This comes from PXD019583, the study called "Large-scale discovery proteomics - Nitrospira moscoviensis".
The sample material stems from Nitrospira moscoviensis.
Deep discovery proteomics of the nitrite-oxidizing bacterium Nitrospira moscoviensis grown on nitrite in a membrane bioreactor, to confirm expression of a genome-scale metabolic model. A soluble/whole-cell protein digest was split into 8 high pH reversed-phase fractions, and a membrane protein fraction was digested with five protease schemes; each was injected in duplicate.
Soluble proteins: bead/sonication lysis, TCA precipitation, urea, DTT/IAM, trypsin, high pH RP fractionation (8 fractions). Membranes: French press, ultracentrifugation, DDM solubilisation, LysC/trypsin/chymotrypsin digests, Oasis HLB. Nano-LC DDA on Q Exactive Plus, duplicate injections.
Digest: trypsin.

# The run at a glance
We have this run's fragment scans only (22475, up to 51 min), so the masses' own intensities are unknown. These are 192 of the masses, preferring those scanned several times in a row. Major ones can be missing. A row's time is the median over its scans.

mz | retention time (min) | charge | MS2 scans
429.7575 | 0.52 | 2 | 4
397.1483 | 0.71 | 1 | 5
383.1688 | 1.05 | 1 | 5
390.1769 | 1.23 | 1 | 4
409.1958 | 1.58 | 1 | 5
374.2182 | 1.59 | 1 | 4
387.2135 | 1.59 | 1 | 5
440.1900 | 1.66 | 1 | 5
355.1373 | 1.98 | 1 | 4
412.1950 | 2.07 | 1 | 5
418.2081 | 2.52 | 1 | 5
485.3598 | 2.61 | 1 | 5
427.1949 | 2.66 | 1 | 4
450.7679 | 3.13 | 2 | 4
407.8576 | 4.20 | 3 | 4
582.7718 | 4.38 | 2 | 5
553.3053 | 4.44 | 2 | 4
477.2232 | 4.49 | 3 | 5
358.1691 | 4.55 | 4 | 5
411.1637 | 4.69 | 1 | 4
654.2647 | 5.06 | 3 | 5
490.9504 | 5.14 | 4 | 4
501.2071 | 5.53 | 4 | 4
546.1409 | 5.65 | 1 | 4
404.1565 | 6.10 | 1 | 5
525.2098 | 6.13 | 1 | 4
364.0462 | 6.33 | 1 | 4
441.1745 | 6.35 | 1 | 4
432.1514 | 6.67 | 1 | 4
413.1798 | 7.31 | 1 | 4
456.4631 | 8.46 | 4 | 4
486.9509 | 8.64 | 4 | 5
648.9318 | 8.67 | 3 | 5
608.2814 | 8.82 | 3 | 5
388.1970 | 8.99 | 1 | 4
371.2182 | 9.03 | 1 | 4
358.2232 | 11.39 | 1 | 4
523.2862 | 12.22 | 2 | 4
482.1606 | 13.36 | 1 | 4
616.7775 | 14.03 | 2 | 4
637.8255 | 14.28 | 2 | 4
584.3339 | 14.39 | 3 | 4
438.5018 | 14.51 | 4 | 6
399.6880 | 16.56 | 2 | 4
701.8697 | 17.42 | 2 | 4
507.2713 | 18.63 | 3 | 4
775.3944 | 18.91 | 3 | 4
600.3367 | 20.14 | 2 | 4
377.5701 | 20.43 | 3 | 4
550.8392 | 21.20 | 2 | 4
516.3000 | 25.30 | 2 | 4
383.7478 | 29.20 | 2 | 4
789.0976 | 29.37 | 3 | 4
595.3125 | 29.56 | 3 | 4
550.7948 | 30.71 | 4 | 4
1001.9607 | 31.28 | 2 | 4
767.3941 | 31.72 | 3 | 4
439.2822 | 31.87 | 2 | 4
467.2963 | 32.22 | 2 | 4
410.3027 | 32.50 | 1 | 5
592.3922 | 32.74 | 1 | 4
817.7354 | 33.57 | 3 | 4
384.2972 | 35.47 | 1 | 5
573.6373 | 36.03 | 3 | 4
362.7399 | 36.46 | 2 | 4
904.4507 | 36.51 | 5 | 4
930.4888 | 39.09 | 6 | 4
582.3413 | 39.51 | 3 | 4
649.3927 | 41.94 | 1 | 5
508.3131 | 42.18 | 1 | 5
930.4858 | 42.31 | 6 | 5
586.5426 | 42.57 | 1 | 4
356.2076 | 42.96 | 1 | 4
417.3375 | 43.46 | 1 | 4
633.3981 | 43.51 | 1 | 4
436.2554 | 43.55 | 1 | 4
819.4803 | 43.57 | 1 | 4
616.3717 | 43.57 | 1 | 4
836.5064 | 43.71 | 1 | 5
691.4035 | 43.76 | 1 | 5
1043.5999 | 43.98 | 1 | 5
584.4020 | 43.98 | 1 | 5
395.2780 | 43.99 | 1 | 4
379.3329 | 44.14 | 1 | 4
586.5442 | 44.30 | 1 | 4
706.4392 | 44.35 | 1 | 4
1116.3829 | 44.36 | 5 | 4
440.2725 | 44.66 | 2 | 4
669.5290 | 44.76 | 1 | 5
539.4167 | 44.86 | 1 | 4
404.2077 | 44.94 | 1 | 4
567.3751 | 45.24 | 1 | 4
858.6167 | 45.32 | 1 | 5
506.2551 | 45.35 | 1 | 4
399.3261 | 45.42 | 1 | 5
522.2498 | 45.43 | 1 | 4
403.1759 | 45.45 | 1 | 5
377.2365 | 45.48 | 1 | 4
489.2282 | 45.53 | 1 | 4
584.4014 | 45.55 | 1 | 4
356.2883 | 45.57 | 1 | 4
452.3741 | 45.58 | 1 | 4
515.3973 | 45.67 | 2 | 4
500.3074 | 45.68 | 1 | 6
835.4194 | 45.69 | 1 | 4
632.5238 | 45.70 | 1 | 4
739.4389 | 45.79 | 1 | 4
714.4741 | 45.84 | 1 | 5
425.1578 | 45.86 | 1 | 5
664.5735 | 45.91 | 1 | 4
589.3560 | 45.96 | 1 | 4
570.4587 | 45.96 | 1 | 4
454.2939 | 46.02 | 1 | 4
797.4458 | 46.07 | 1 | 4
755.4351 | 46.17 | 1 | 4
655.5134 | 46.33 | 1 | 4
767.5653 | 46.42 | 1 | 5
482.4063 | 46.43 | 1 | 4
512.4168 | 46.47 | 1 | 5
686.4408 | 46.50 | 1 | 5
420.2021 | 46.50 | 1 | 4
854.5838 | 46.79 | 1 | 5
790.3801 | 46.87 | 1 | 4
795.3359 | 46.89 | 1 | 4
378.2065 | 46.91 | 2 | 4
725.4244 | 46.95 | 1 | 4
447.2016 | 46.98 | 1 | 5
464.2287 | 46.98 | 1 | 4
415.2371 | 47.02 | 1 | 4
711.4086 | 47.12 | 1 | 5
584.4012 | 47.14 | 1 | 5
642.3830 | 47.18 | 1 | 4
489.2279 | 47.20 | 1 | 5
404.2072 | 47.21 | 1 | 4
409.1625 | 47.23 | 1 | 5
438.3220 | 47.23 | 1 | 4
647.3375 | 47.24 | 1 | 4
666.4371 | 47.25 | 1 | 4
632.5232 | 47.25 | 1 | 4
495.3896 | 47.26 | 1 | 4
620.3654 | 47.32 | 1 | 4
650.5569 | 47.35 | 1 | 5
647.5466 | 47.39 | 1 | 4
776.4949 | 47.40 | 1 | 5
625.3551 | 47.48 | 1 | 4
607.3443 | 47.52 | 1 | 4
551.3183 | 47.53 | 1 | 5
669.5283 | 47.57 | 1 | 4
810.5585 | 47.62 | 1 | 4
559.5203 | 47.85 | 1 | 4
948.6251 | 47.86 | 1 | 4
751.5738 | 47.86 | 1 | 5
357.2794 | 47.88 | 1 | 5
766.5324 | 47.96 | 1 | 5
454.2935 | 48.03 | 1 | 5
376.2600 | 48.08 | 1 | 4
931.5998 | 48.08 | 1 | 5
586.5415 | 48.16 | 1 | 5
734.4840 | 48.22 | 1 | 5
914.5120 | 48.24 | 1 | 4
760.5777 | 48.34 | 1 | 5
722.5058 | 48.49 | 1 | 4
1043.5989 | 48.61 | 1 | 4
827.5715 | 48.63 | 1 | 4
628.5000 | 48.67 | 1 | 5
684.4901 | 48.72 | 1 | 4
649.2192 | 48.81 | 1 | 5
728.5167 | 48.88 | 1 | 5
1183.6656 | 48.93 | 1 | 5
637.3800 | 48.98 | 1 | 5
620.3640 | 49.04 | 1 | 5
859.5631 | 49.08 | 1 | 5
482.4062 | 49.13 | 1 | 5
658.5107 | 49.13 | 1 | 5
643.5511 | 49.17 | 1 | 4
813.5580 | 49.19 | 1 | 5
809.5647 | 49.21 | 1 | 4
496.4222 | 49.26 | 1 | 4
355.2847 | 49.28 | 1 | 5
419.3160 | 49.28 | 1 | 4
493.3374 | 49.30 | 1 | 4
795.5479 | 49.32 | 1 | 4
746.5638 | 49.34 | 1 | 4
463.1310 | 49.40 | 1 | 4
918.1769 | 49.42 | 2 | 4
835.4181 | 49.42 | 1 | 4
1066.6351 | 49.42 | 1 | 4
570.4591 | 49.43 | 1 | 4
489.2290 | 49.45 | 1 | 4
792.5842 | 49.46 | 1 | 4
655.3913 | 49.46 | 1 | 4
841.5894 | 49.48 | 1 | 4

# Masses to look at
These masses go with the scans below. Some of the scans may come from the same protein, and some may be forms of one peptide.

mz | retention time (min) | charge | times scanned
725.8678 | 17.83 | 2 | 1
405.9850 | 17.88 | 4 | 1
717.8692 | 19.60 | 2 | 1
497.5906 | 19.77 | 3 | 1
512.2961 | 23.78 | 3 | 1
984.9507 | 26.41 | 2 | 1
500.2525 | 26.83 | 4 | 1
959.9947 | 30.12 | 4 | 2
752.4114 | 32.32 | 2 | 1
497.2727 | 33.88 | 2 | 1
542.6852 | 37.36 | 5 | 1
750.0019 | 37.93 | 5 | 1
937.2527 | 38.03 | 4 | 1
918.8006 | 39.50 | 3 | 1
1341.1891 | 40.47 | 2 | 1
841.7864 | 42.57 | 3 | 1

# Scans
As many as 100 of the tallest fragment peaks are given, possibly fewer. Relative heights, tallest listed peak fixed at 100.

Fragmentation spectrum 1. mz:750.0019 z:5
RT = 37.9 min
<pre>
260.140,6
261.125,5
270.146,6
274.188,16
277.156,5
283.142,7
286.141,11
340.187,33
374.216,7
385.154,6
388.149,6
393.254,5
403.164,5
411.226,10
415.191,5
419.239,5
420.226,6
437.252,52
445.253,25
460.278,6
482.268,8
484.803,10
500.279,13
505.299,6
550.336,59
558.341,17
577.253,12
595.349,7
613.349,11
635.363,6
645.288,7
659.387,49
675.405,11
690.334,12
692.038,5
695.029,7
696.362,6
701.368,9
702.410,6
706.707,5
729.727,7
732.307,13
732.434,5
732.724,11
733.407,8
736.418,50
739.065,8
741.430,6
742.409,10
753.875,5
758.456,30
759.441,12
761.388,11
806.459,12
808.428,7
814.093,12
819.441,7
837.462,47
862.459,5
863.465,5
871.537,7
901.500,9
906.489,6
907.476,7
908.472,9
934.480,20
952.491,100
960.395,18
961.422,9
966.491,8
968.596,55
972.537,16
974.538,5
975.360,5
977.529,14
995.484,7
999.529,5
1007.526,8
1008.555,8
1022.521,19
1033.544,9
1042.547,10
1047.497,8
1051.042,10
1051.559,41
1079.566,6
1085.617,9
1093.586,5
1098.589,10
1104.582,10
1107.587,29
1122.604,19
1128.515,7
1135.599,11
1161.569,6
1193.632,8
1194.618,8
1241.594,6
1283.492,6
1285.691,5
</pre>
Plausible peptides:
1. GTNDKESPMPAIHKPPISLSLPELAAVDTWLYVR, 99%
Explained peaks: y2 = 274.188 | y3 = 437.252 | y4 = 550.336 | y5 = 736.418 | y6 = 837.462 | y6^2 = 419.239 | y7 = 952.491 | y8 = 1051.559 | y9 = 1122.604 | y10 = 1193.632 | b4 = 388.149 | b6 = 645.288 | b7 = 732.307 | b8^2 = 415.191 | b11 = 1128.515 | b12 = 1241.594 | b14^2 = 753.875 | b17^2 = 907.476 | b19^2 = 1007.526 | b20^2 = 1051.042 | b21^2 = 1107.587 | b23^3 = 814.093 | y3-NH3 = 420.226 | y6-H2O = 819.441 | y7-H2O = 934.480 | y8-H2O = 1033.544 | y9-H2O = 1104.582 | b20-NH3^2 = 1042.547 | b21-H2O^2 = 1098.589 | int LY = 277.156 | int AVD = 286.141 | int LPE = 340.187 | int DTW-H2O = 385.154 | int DTW = 403.164 | int PELA = 411.226 | int PPISLS = 595.349
Further peaks fit a co-eluting peptide: TLAQLAAQLEAIEK [z=2] - y4 = 460.278 | y6 = 702.410 | y8 = 901.500 | y9 = 972.537 | y10 = 1085.617

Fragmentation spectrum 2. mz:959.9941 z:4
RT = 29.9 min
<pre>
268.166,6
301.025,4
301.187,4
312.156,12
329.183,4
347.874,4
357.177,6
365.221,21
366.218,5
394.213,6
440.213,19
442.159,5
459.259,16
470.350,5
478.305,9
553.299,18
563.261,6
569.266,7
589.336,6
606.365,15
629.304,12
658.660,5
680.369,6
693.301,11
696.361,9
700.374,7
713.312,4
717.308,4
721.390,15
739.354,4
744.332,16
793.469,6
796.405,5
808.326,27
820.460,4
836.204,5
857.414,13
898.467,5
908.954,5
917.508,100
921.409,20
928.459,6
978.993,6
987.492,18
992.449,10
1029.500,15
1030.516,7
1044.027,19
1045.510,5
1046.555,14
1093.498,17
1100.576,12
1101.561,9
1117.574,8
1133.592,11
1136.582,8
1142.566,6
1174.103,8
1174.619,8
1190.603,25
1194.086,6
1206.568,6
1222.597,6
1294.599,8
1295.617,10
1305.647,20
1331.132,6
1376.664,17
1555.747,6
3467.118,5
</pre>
Plausible peptides:
1. FIPEADRPKQQEDKPAGPASALLADGSEPVDQIFAK selected as M+1, 60%
2. FIPEADR(cit)PKQQEDKPAGPASALLADGSEPVDQIFAK, 10%
3. FIPEADRPKQ(deam)QEDKPAGPASALLADGSEPVDQIFAK, 10%
4. FIPEADRPKQQ(deam)EDKPAGPASALLADGSEPVDQIFAK, 10%
Explained peaks for the first candidate: y3 = 365.221 | y4 = 478.305 | y5 = 606.365 | y6 = 721.390 | y7 = 820.460 | y8 = 917.508 | y8^2 = 459.259 | y9 = 1046.555 | y10 = 1133.592 | y11 = 1190.603 | y12 = 1305.647 | y13 = 1376.664 | b21^2 = 1117.574 | b22^2 = 1174.103 | y5-NH3 = 589.336 | int PVD = 312.156 | int DQI = 357.177 | int PAGPA = 394.213 | int PVDQ = 440.213 | int PVDQI = 553.299 | int PEADR = 569.266 | int PVDQIF = 700.374

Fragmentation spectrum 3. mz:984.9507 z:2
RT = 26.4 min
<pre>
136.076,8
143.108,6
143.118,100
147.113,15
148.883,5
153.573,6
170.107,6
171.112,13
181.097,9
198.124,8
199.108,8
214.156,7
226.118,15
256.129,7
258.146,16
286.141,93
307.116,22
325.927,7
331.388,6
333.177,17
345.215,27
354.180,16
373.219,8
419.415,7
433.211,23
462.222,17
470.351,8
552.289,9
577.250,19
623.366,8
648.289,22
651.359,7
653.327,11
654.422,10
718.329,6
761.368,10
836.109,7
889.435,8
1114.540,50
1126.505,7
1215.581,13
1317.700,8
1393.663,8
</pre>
Plausible peptides:
1. (cam)-LDFSSM(ox)TPQQLADEGEK, 85%
Explained peaks: y1 = 147.113 | y3 = 333.177 | y4 = 462.222 | y5 = 577.250 | y6 = 648.289 | y7 = 761.368 | y8 = 889.435 | y10 = 1114.540 | y11 = 1215.581 | b1 = 171.112 | b2 = 286.141 | b3 = 433.211 | a1 = 143.118 | a2 = 258.146 | int TP-H2O = 181.097 | int PQ-CO = 198.124 | int TP = 199.108 | int PQ = 226.118 | int PQQ = 354.180 | int PQQLAD = 653.327

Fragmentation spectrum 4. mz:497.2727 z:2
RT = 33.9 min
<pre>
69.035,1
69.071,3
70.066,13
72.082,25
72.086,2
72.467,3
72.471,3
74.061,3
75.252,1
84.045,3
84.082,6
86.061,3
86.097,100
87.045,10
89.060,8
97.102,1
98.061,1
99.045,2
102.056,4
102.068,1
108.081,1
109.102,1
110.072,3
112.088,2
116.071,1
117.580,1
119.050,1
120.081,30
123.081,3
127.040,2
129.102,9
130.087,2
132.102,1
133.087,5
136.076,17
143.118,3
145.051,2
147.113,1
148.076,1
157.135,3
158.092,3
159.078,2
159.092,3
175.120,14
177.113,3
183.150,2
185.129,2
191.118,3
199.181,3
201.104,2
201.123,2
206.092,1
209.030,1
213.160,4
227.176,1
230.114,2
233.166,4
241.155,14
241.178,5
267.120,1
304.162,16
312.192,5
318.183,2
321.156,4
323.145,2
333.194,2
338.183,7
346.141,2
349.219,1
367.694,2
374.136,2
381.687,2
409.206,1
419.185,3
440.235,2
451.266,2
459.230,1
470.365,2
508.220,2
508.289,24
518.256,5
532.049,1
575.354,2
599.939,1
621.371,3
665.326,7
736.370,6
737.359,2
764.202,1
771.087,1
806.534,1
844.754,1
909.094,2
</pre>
Plausible peptides: unassigned

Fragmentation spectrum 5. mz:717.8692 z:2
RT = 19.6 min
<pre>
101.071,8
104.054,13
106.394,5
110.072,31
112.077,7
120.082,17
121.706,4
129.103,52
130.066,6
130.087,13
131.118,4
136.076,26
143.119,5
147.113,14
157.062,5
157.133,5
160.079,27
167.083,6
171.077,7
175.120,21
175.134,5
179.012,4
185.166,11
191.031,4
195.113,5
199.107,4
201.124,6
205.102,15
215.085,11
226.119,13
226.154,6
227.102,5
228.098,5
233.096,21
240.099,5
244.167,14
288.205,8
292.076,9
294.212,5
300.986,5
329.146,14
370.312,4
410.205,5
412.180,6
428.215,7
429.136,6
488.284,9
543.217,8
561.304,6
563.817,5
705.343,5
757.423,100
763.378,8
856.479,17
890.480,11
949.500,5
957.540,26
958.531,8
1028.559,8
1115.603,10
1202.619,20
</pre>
Plausible peptides:
1. MTSSATVPVSLGER, 99%
Explained peaks: y1 = 175.120 | y5 = 561.304 | y7 = 757.423 | y8 = 856.479 | y9 = 957.540 | y10 = 1028.559 | y11 = 1115.603 | y12 = 1202.619 | b2 = 233.096 | b2-H2O = 215.085 | a2 = 205.102 | immonium M = 104.054

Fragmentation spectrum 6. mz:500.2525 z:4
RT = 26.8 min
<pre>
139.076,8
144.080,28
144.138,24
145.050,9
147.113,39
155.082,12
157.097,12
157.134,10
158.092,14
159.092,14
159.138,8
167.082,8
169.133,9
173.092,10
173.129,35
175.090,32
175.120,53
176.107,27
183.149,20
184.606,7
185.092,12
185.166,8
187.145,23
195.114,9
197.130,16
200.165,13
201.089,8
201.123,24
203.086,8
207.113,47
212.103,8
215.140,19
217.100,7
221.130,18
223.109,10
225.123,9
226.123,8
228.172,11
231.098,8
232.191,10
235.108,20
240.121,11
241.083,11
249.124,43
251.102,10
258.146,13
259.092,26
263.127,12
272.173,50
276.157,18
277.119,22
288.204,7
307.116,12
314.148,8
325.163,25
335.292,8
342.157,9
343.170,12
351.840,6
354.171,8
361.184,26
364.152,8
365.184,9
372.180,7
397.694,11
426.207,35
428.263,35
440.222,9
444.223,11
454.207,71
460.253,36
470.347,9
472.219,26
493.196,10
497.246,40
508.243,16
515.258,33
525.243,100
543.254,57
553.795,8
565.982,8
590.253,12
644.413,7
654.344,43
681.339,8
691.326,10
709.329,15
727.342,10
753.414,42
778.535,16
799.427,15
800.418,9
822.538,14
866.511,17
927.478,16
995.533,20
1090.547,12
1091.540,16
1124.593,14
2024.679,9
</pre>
Plausible peptides:
1. EGREAPSFEEIVKSYEK, 99%
Explained peaks: y1 = 147.113 | y2 = 276.157 | y5 = 654.344 | y6 = 753.414 | y7 = 866.511 | y8 = 995.533 | y9 = 1124.593 | b3 = 343.170 | b4 = 472.219 | b5 = 543.254 | b7 = 727.342 | y2-H2O = 258.146 | y4-H2O = 508.243 | y9-H2O^2 = 553.795 | b3-H2O = 325.163 | b4-H2O = 454.207 | b5-H2O = 525.243 | b5-H2O^2 = 263.127 | b7-H2O = 709.329 | a4 = 444.223 | a5 = 515.258 | int SFE = 364.152 | int EEI = 372.180 | int SFEE = 493.196

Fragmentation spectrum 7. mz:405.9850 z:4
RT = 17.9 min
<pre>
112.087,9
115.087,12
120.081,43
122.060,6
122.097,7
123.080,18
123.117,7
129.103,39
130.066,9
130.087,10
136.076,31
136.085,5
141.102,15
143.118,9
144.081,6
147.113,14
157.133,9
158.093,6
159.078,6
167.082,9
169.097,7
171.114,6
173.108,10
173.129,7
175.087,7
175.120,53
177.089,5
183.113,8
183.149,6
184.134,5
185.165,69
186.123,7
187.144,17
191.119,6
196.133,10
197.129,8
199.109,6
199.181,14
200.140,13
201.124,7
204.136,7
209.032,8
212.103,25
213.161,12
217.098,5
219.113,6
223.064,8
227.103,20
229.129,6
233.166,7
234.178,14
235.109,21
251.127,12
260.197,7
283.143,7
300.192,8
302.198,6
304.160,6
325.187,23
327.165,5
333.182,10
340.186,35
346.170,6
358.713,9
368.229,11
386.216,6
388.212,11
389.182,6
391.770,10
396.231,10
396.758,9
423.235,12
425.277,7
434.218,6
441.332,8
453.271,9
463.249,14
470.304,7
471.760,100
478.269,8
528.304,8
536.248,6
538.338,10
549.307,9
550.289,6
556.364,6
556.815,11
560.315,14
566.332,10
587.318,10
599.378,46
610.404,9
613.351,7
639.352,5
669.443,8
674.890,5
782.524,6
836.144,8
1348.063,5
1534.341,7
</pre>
Plausible peptides:
1. APNLLGLPERAGKER, 99%
Explained peaks: y1 = 175.120 | y2 = 304.160 | y5 = 560.315 | y6^2 = 358.713 | y7^2 = 423.235 | y8^2 = 471.760 | y9^2 = 528.304 | y10^2 = 556.815 | y11^2 = 613.351 | b2 = 169.097 | b3 = 283.143 | b4 = 396.231 | b6 = 566.332 | y1-NH3 = 158.093 | y8-NH3^2 = 463.249 | b6-NH3 = 549.307 | a2 = 141.102 | a4 = 368.229 | a6 = 538.338 | int PNL = 325.187 | int LPE = 340.186 | immonium R-NH3 = 112.087

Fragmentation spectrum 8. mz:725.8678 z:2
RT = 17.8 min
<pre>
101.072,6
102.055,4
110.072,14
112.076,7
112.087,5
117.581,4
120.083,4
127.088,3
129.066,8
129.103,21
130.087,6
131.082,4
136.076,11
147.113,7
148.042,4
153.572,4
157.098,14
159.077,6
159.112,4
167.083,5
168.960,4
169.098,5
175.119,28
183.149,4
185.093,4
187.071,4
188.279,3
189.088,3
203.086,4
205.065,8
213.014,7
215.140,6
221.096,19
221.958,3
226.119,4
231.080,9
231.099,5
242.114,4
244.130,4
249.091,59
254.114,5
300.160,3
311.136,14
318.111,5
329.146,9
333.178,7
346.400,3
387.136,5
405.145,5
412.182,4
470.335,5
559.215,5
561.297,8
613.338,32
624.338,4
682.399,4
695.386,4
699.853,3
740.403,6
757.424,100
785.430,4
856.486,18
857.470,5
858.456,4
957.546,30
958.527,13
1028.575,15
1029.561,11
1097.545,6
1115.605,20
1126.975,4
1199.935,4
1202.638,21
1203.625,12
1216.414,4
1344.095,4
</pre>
Against scan 5, the neutral mass is about 16.00 Da heavier. Recurring here: scan 5's y1, y5, y7, y8, y9, y10, y11 and y12. Shifted by that mass: scan 5's b2 to 249.091.
Plausible peptides:
1. M(ox)TSSATVPVSLGER, 99%
Explained peaks: y1 = 175.119 | y5 = 561.297 | y7 = 757.424 | y8 = 856.486 | y9 = 957.546 | y10 = 1028.575 | y11 = 1115.605 | y12 = 1202.638 | b2 = 249.091 | y7-NH3 = 740.403 | b2-CH4SO = 185.093 | b2-H2O = 231.080 | b3-H2O = 318.111 | b4-H2O = 405.145 | a2 = 221.096 | int SA-CO = 131.082 | int SA = 159.077 | int GE = 187.071 | int TS = 189.088 | immonium E = 102.055 | immonium R-NH3 = 112.087

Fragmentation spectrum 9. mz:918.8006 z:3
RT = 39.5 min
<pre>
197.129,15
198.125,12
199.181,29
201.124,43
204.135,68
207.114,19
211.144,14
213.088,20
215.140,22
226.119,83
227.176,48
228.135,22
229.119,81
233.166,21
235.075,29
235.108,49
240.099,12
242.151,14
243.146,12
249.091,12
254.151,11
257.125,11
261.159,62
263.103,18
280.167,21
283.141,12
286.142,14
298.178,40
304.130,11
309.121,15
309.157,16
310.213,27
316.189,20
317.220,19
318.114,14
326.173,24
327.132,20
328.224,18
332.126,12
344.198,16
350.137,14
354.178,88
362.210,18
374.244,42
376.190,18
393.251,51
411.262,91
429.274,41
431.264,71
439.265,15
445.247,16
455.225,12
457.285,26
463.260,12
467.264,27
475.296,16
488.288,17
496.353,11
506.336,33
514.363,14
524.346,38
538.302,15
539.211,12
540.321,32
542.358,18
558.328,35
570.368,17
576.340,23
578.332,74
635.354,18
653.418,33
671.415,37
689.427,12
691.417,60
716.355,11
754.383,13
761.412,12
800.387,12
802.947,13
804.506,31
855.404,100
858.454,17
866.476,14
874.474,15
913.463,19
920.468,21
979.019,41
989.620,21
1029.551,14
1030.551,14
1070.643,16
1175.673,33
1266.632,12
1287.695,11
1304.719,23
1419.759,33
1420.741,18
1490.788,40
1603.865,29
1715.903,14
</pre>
Plausible peptides:
1. LDFSSM(ox)TPQQLADEGEK(cam)IIFGGIGK, 90%
Explained peaks: y2 = 204.135 | y3 = 317.220 | y4 = 374.244 | y5 = 431.264 | y6 = 578.332 | y7 = 691.417 | y8 = 804.506 | y9 = 989.620 | y11 = 1175.673 | y12 = 1304.719 | y13 = 1419.759 | y14 = 1490.788 | y15 = 1603.865 | y16^2 = 866.476 | y18^2 = 979.019 | y19^2 = 1029.551 | b2 = 229.119 | b3 = 376.190 | y12-NH3 = 1287.695 | a2 = 201.124 | int GGI = 228.135 | int DFS-H2O = 332.126 | int DFS = 350.137 | int PQQ = 354.178 | int TPQQ = 455.225 | int PQQL = 467.264 | int PQQLA = 538.302

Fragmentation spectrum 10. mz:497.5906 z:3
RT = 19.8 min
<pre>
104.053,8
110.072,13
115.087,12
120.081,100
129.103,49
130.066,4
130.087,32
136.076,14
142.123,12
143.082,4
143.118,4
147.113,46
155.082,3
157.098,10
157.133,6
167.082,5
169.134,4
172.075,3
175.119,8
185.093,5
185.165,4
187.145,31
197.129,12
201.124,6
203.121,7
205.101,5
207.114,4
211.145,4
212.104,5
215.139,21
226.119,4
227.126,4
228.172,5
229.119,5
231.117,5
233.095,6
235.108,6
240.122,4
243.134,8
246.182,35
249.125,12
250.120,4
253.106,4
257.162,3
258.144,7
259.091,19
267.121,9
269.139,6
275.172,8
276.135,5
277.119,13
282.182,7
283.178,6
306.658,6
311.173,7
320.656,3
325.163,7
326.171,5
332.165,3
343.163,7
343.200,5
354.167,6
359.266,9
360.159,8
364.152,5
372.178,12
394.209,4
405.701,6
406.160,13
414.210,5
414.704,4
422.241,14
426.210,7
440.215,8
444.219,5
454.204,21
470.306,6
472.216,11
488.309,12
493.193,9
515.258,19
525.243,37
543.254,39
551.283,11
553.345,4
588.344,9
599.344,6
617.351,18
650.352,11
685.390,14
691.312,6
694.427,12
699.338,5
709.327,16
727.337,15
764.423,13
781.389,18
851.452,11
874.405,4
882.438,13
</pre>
Relative to scan 6, this peptide measures about 507.23 Da lighter. Shared peaks include that scan's b4, b5, b7 and y1. Moved by the same mass: that scan's y6 to 246.182 (y2 here), y8 to 488.309 (y4 here), y9 to 617.351 (y5 here).
Plausible peptides:
1. EGREAPSFEEIVK, 99%
Explained peaks: y1 = 147.113 | y2 = 246.182 | y3 = 359.266 | y4 = 488.309 | y5 = 617.351 | y6 = 764.423 | y7 = 851.452 | b4 = 472.216 | b5 = 543.254 | b6^2 = 320.656 | b7 = 727.337 | b8 = 874.405 | y1-H2O = 129.103 | y1-NH3 = 130.087 | y2-H2O = 228.172 | y5-H2O = 599.344 | b3-H2O = 325.163 | b4-H2O = 454.204 | b5-H2O = 525.243 | b7-H2O = 709.327 | a4 = 444.219 | a5 = 515.258 | a7 = 699.338 | int EEI-H2O = 354.167 | int SFE = 364.152 | int EEI = 372.178 | int FEE = 406.160 | int GREA = 414.210 | int SFEE = 493.193 | immonium F = 120.081

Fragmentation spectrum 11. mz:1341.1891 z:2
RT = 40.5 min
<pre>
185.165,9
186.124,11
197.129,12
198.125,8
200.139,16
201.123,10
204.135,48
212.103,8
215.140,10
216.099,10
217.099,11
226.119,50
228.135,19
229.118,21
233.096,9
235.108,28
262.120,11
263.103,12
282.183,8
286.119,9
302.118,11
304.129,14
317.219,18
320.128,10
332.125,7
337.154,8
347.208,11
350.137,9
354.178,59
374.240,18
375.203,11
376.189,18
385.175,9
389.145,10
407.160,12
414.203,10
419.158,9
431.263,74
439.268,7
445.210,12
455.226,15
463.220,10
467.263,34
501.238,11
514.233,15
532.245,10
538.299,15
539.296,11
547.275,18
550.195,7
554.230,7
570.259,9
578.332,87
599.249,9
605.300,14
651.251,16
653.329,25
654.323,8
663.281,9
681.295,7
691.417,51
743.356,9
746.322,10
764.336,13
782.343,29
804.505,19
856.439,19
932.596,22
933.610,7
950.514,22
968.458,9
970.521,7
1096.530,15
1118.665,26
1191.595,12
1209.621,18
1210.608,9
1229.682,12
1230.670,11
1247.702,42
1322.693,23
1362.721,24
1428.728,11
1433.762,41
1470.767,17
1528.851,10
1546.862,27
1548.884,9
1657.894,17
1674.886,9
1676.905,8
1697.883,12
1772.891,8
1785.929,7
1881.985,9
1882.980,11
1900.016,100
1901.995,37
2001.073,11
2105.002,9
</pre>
Against scan 9, this peptide measures about 73.02 Da lighter. Recurring here: scan 9's b3, y2, y3, y4, y5, y6, y7 and y8.
Plausible peptides:
1. LDFSSMTPQQLADEGEKIIFGGIGK, 99%
Explained peaks: y2 = 204.135 | y3 = 317.219 | y4 = 374.240 | y5 = 431.263 | y6 = 578.332 | y7 = 691.417 | y8 = 804.505 | y9 = 932.596 | y11 = 1118.665 | y12 = 1247.702 | y13 = 1362.721 | y14 = 1433.762 | y15 = 1546.862 | y18 = 1900.016 | y18^2 = 950.514 | y19 = 2001.073 | b2 = 229.118 | b3 = 376.189 | b4 = 463.220 | b6 = 681.295 | b7 = 782.343 | y2-H2O = 186.124 | y12-H2O = 1229.682 | y12-NH3 = 1230.670 | y15-H2O = 1528.851 | y16-NH3 = 1657.894 | y17-NH3 = 1785.929 | y18-NH3 = 1882.980 | b4-H2O = 445.210 | b5-H2O = 532.245 | b6-H2O = 663.281 | b7-H2O = 764.336 | a2 = 201.123 | int PQ-CO = 198.125 | int FS-H2O = 217.099 | int PQ = 226.119 | int GGI = 228.135 | int MT = 233.096 | int FS = 235.108 | int FGG = 262.120 | int DF = 263.103 | int SMT-H2O = 302.118 | int SMT = 320.128 | int DFS-H2O = 332.125 | int DFS = 350.137 | int PQQ = 354.178 | int IFGG = 375.203 | int SSMT = 407.160 | int TPQQ = 455.226 | int PQQL = 467.263 | int PQQLA = 538.299 | int PQQLAD = 653.329

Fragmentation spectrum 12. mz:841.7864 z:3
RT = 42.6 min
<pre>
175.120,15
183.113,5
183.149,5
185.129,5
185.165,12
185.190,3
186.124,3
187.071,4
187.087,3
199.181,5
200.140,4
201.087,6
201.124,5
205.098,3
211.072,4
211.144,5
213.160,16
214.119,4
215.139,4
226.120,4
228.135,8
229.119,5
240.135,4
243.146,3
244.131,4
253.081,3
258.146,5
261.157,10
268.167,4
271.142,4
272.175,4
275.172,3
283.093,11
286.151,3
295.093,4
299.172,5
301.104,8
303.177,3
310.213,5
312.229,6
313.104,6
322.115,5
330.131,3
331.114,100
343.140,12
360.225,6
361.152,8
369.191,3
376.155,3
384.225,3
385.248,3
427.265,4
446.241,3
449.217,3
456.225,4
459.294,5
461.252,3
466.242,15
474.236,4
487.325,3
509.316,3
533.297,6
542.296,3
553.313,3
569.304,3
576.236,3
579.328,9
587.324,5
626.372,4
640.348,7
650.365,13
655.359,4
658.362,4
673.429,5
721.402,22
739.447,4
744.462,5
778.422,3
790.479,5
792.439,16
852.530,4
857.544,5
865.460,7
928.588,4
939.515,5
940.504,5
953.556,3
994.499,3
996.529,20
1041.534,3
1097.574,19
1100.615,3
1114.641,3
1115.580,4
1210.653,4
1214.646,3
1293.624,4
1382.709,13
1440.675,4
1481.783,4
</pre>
Plausible peptides:
1. SSWLLALGGGVVGDITGFAAAIYQR selected as M+1, 99%
Explained peaks: y1 = 175.120 | y2 = 303.177 | y3 = 466.242 | y4 = 579.328 | y5 = 650.365 | y6 = 721.402 | y7 = 792.439 | y8 = 939.515 | y9 = 996.529 | y10 = 1097.574 | y11 = 1210.653 | y13 = 1382.709 | y14 = 1481.783 | b3 = 361.152 | b4 = 474.236 | b5 = 587.324 | b6 = 658.362 | y2-NH3 = 286.151 | y3-NH3 = 449.217 | b3-H2O = 343.140 | b4-H2O = 456.225 | b5-H2O = 569.304 | b6-H2O = 640.348 | a4 = 446.241 | int GGV = 214.119 | int LGG = 228.135 | int GGGV = 271.142 | int ALGG = 299.172

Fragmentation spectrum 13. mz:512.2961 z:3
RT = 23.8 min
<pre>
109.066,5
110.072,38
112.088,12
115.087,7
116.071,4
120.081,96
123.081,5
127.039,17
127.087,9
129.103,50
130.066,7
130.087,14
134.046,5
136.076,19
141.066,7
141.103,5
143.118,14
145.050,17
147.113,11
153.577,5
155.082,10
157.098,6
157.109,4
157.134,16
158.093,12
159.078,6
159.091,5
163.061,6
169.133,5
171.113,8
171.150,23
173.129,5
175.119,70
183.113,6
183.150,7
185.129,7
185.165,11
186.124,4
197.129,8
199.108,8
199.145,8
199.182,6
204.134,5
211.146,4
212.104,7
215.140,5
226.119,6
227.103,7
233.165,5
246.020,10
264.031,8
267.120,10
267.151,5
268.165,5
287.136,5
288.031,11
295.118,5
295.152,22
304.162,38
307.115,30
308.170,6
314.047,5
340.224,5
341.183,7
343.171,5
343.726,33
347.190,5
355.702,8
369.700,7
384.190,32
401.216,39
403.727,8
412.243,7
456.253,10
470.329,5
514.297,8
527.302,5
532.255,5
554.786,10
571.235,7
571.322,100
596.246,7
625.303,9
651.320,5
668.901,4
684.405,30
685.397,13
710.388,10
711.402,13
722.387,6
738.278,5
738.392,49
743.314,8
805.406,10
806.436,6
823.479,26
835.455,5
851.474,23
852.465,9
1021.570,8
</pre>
Plausible peptides:
1. LGERAPNLLGLPER, 99%
Explained peaks: y1 = 175.119 | y2 = 304.162 | y3 = 401.216 | y4 = 514.297 | y5 = 571.322 | y6 = 684.405 | y13^2 = 711.402 | b2 = 171.113 | b4 = 456.253 | b7 = 738.392 | b7^2 = 369.700 | b8 = 851.474 | y1-H2O = 157.109 | y1-NH3 = 158.093 | y2-NH3 = 287.136 | y3-NH3 = 384.190 | a2 = 143.118 | a8 = 823.479 | int GLP = 268.165 | int GER = 343.171 | immonium R-NH3 = 112.088

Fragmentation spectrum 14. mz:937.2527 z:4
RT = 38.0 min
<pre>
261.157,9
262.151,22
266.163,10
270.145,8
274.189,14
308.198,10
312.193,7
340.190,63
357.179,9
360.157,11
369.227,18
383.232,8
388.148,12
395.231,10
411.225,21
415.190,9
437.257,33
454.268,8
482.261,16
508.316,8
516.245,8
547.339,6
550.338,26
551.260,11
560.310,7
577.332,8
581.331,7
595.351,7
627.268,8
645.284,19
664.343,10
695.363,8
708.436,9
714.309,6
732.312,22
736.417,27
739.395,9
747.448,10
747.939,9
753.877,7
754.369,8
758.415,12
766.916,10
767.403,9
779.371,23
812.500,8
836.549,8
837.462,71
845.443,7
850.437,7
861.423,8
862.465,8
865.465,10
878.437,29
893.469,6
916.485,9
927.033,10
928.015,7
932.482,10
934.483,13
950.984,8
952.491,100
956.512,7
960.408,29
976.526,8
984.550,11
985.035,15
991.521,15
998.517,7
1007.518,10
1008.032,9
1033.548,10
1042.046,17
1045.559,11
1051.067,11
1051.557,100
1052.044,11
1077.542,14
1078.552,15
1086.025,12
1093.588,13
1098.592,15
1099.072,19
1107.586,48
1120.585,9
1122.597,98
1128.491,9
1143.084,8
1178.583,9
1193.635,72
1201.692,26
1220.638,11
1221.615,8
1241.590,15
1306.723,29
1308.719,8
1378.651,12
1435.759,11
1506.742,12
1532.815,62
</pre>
The same neutral mass as scan 1, in a different charge state and at about the same time. Shared peaks include scan 1's y3, y4, y5, y6, y7, y8, y9 and y10.
Plausible peptides:
1. GTNDKESPMPAIHKPPISLSLPELAAVDTWLYVR, 99%
Explained peaks: y2 = 274.189 | y3 = 437.257 | y4 = 550.338 | y5 = 736.417 | y6 = 837.462 | y7 = 952.491 | y8 = 1051.557 | y9 = 1122.597 | y10 = 1193.635 | y11 = 1306.723 | y12 = 1435.759 | y13 = 1532.815 | y13^2 = 766.916 | b4 = 388.148 | b5 = 516.245 | b6 = 645.284 | b7 = 732.312 | b8^2 = 415.190 | b9 = 960.408 | b11 = 1128.491 | b12 = 1241.590 | b13 = 1378.651 | b14 = 1506.742 | b14^2 = 753.877 | b18^2 = 950.984 | b19^2 = 1007.518 | b21^2 = 1107.586 | b23^2 = 1220.638 | y7-H2O = 934.483 | y8-H2O = 1033.548 | b6-H2O = 627.268 | b7-H2O = 714.309 | b19-H2O^2 = 998.517 | b20-H2O^2 = 1042.046 | b21-H2O^2 = 1098.592 | b21-NH3^2 = 1099.072 | int HK = 266.163 | int PPI = 308.198 | int LPE = 340.190 | int AAVD = 357.179 | int PPIS = 395.231 | int PELA = 411.225 | int PELAA = 482.261 | int PPISL = 508.316 | int PAIHK = 547.339 | int PELAAV = 581.331 | int PPISLS = 595.351

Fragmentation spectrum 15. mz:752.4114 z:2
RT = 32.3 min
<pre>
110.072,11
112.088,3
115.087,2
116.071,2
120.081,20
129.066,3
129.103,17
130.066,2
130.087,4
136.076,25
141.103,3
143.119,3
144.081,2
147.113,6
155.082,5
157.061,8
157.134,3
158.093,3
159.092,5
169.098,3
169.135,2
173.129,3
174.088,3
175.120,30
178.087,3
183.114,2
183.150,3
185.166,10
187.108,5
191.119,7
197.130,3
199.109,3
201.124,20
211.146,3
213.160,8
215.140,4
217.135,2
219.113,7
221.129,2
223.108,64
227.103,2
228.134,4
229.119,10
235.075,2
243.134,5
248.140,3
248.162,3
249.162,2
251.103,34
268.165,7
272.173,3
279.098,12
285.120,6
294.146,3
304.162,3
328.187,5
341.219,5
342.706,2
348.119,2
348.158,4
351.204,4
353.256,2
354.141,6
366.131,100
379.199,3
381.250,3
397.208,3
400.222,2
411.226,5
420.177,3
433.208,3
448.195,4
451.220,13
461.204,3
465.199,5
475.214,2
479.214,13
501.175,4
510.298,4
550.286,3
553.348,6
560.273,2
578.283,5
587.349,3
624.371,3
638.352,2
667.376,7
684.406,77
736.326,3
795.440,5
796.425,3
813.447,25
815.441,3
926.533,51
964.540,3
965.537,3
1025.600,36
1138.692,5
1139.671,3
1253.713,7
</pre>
Plausible peptides:
1. SYDIVIEPGLLER, 99%
Explained peaks: y1 = 175.120 | y2 = 304.162 | y5 = 587.349 | y6 = 684.406 | y6^2 = 342.706 | y7 = 813.447 | y8 = 926.533 | y9 = 1025.600 | y10 = 1138.692 | y11 = 1253.713 | b2 = 251.103 | b3 = 366.131 | b4 = 479.214 | b5 = 578.283 | y1-NH3 = 158.093 | y3-NH3 = 400.222 | y6-NH3 = 667.376 | y7-H2O = 795.440 | y7-NH3 = 796.425 | b3-H2O = 348.119 | b4-H2O = 461.204 | b5-H2O = 560.273 | a2 = 223.108 | a4 = 451.220 | a5 = 550.286 | int PG = 155.082 | int IV-CO = 185.166 | int EP-CO = 199.109 | int DI-CO = 201.124 | int IV = 213.160 | int IE-CO = 215.140 | int EP = 227.103 | int DI = 229.119 | int IE = 243.134 | int PGL = 268.165 | int YD = 279.098 | int DIV = 328.187 | int PGLL = 381.250 | int IEPG = 397.208 | immonium R-NH3 = 112.088 | immonium Y = 136.076

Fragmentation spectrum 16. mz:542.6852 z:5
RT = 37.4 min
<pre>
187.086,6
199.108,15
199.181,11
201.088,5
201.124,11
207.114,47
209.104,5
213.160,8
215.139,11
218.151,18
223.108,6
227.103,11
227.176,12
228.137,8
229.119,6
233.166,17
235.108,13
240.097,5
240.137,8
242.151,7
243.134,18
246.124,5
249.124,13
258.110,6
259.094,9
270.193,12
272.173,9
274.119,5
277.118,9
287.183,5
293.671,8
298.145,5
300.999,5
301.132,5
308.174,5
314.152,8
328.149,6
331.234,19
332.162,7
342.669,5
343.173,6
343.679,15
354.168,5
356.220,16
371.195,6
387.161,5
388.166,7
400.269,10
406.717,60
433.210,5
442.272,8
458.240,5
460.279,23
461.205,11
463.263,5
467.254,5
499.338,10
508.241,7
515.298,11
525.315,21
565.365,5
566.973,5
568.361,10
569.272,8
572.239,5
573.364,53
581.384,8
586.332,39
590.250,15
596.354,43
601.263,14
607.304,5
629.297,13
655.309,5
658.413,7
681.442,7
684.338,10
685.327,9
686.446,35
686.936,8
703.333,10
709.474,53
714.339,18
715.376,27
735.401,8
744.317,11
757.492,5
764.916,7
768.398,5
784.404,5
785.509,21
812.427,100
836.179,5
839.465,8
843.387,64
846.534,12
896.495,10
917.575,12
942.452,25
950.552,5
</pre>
Plausible peptides:
1. EAPSFEEIVKSYEKFIPEADRPK, 90%
Explained peaks: y3 = 400.269 | y4 = 515.298 | y5 = 586.332 | y5^2 = 293.671 | y6 = 715.376 | y7 = 812.427 | y7^2 = 406.717 | y8^2 = 463.263 | b2 = 201.088 | b3 = 298.145

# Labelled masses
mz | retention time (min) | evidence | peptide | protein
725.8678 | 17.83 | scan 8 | M(ox)TSSATVPVSLGER | aroB
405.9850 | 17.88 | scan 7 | APNLLGLPERAGKER | Putative dihem cytochrome c (A0A0K2GGR8)
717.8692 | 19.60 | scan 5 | MTSSATVPVSLGER | aroB
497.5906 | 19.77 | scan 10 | EGREAPSFEEIVK | Putative dihem cytochrome c (A0A0K2GGR8)
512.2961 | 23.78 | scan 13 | LGERAPNLLGLPER | Putative dihem cytochrome c (A0A0K2GGR8)
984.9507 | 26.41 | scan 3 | (cam)-LDFSSM(ox)TPQQLADEGEK | Putative dihem cytochrome c (A0A0K2GGR8)
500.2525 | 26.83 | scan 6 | EGREAPSFEEIVKSYEK | Putative dihem cytochrome c (A0A0K2GGR8)
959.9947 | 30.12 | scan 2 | FIPEADRPKQQEDKPAGPASALLADGSEPVDQIFAK selected as M+1 (modification uncertain) | Putative dihem cytochrome c (A0A0K2GGR8)
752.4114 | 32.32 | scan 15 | SYDIVIEPGLLER | aroB
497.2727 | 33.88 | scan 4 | no label | -
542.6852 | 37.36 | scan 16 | EAPSFEEIVKSYEKFIPEADRPK | Putative dihem cytochrome c (A0A0K2GGR8)
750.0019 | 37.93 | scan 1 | GTNDKESPMPAIHKPPISLSLPELAAVDTWLYVR | Putative dihem cytochrome c (A0A0K2GGR8)
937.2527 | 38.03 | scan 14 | GTNDKESPMPAIHKPPISLSLPELAAVDTWLYVR | Putative dihem cytochrome c (A0A0K2GGR8)
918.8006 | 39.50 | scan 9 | LDFSSM(ox)TPQQLADEGEK(cam)IIFGGIGK | Putative dihem cytochrome c (A0A0K2GGR8)
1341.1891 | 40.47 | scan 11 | LDFSSMTPQQLADEGEKIIFGGIGK | Putative dihem cytochrome c (A0A0K2GGR8)
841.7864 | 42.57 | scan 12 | SSWLLALGGGVVGDITGFAAAIYQR selected as M+1 | aroB

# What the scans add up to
- Scans 1, 2, 3, 6, 7, 9, 10, 11, 13, 14 and 16: 9 peptides of Putative dihem cytochrome c (NITMOv2_3642, A0A0K2GGR8). These scans cover residues 130-154, 177-195 and 249-335 of its 437 residues.
- Scans 5, 8, 12 and 15: 3 peptides of 3-dehydroquinate synthase (aroB, A0A0K2G9M9). These scans cover residues 1-27 and 100-124 of its 376 residues.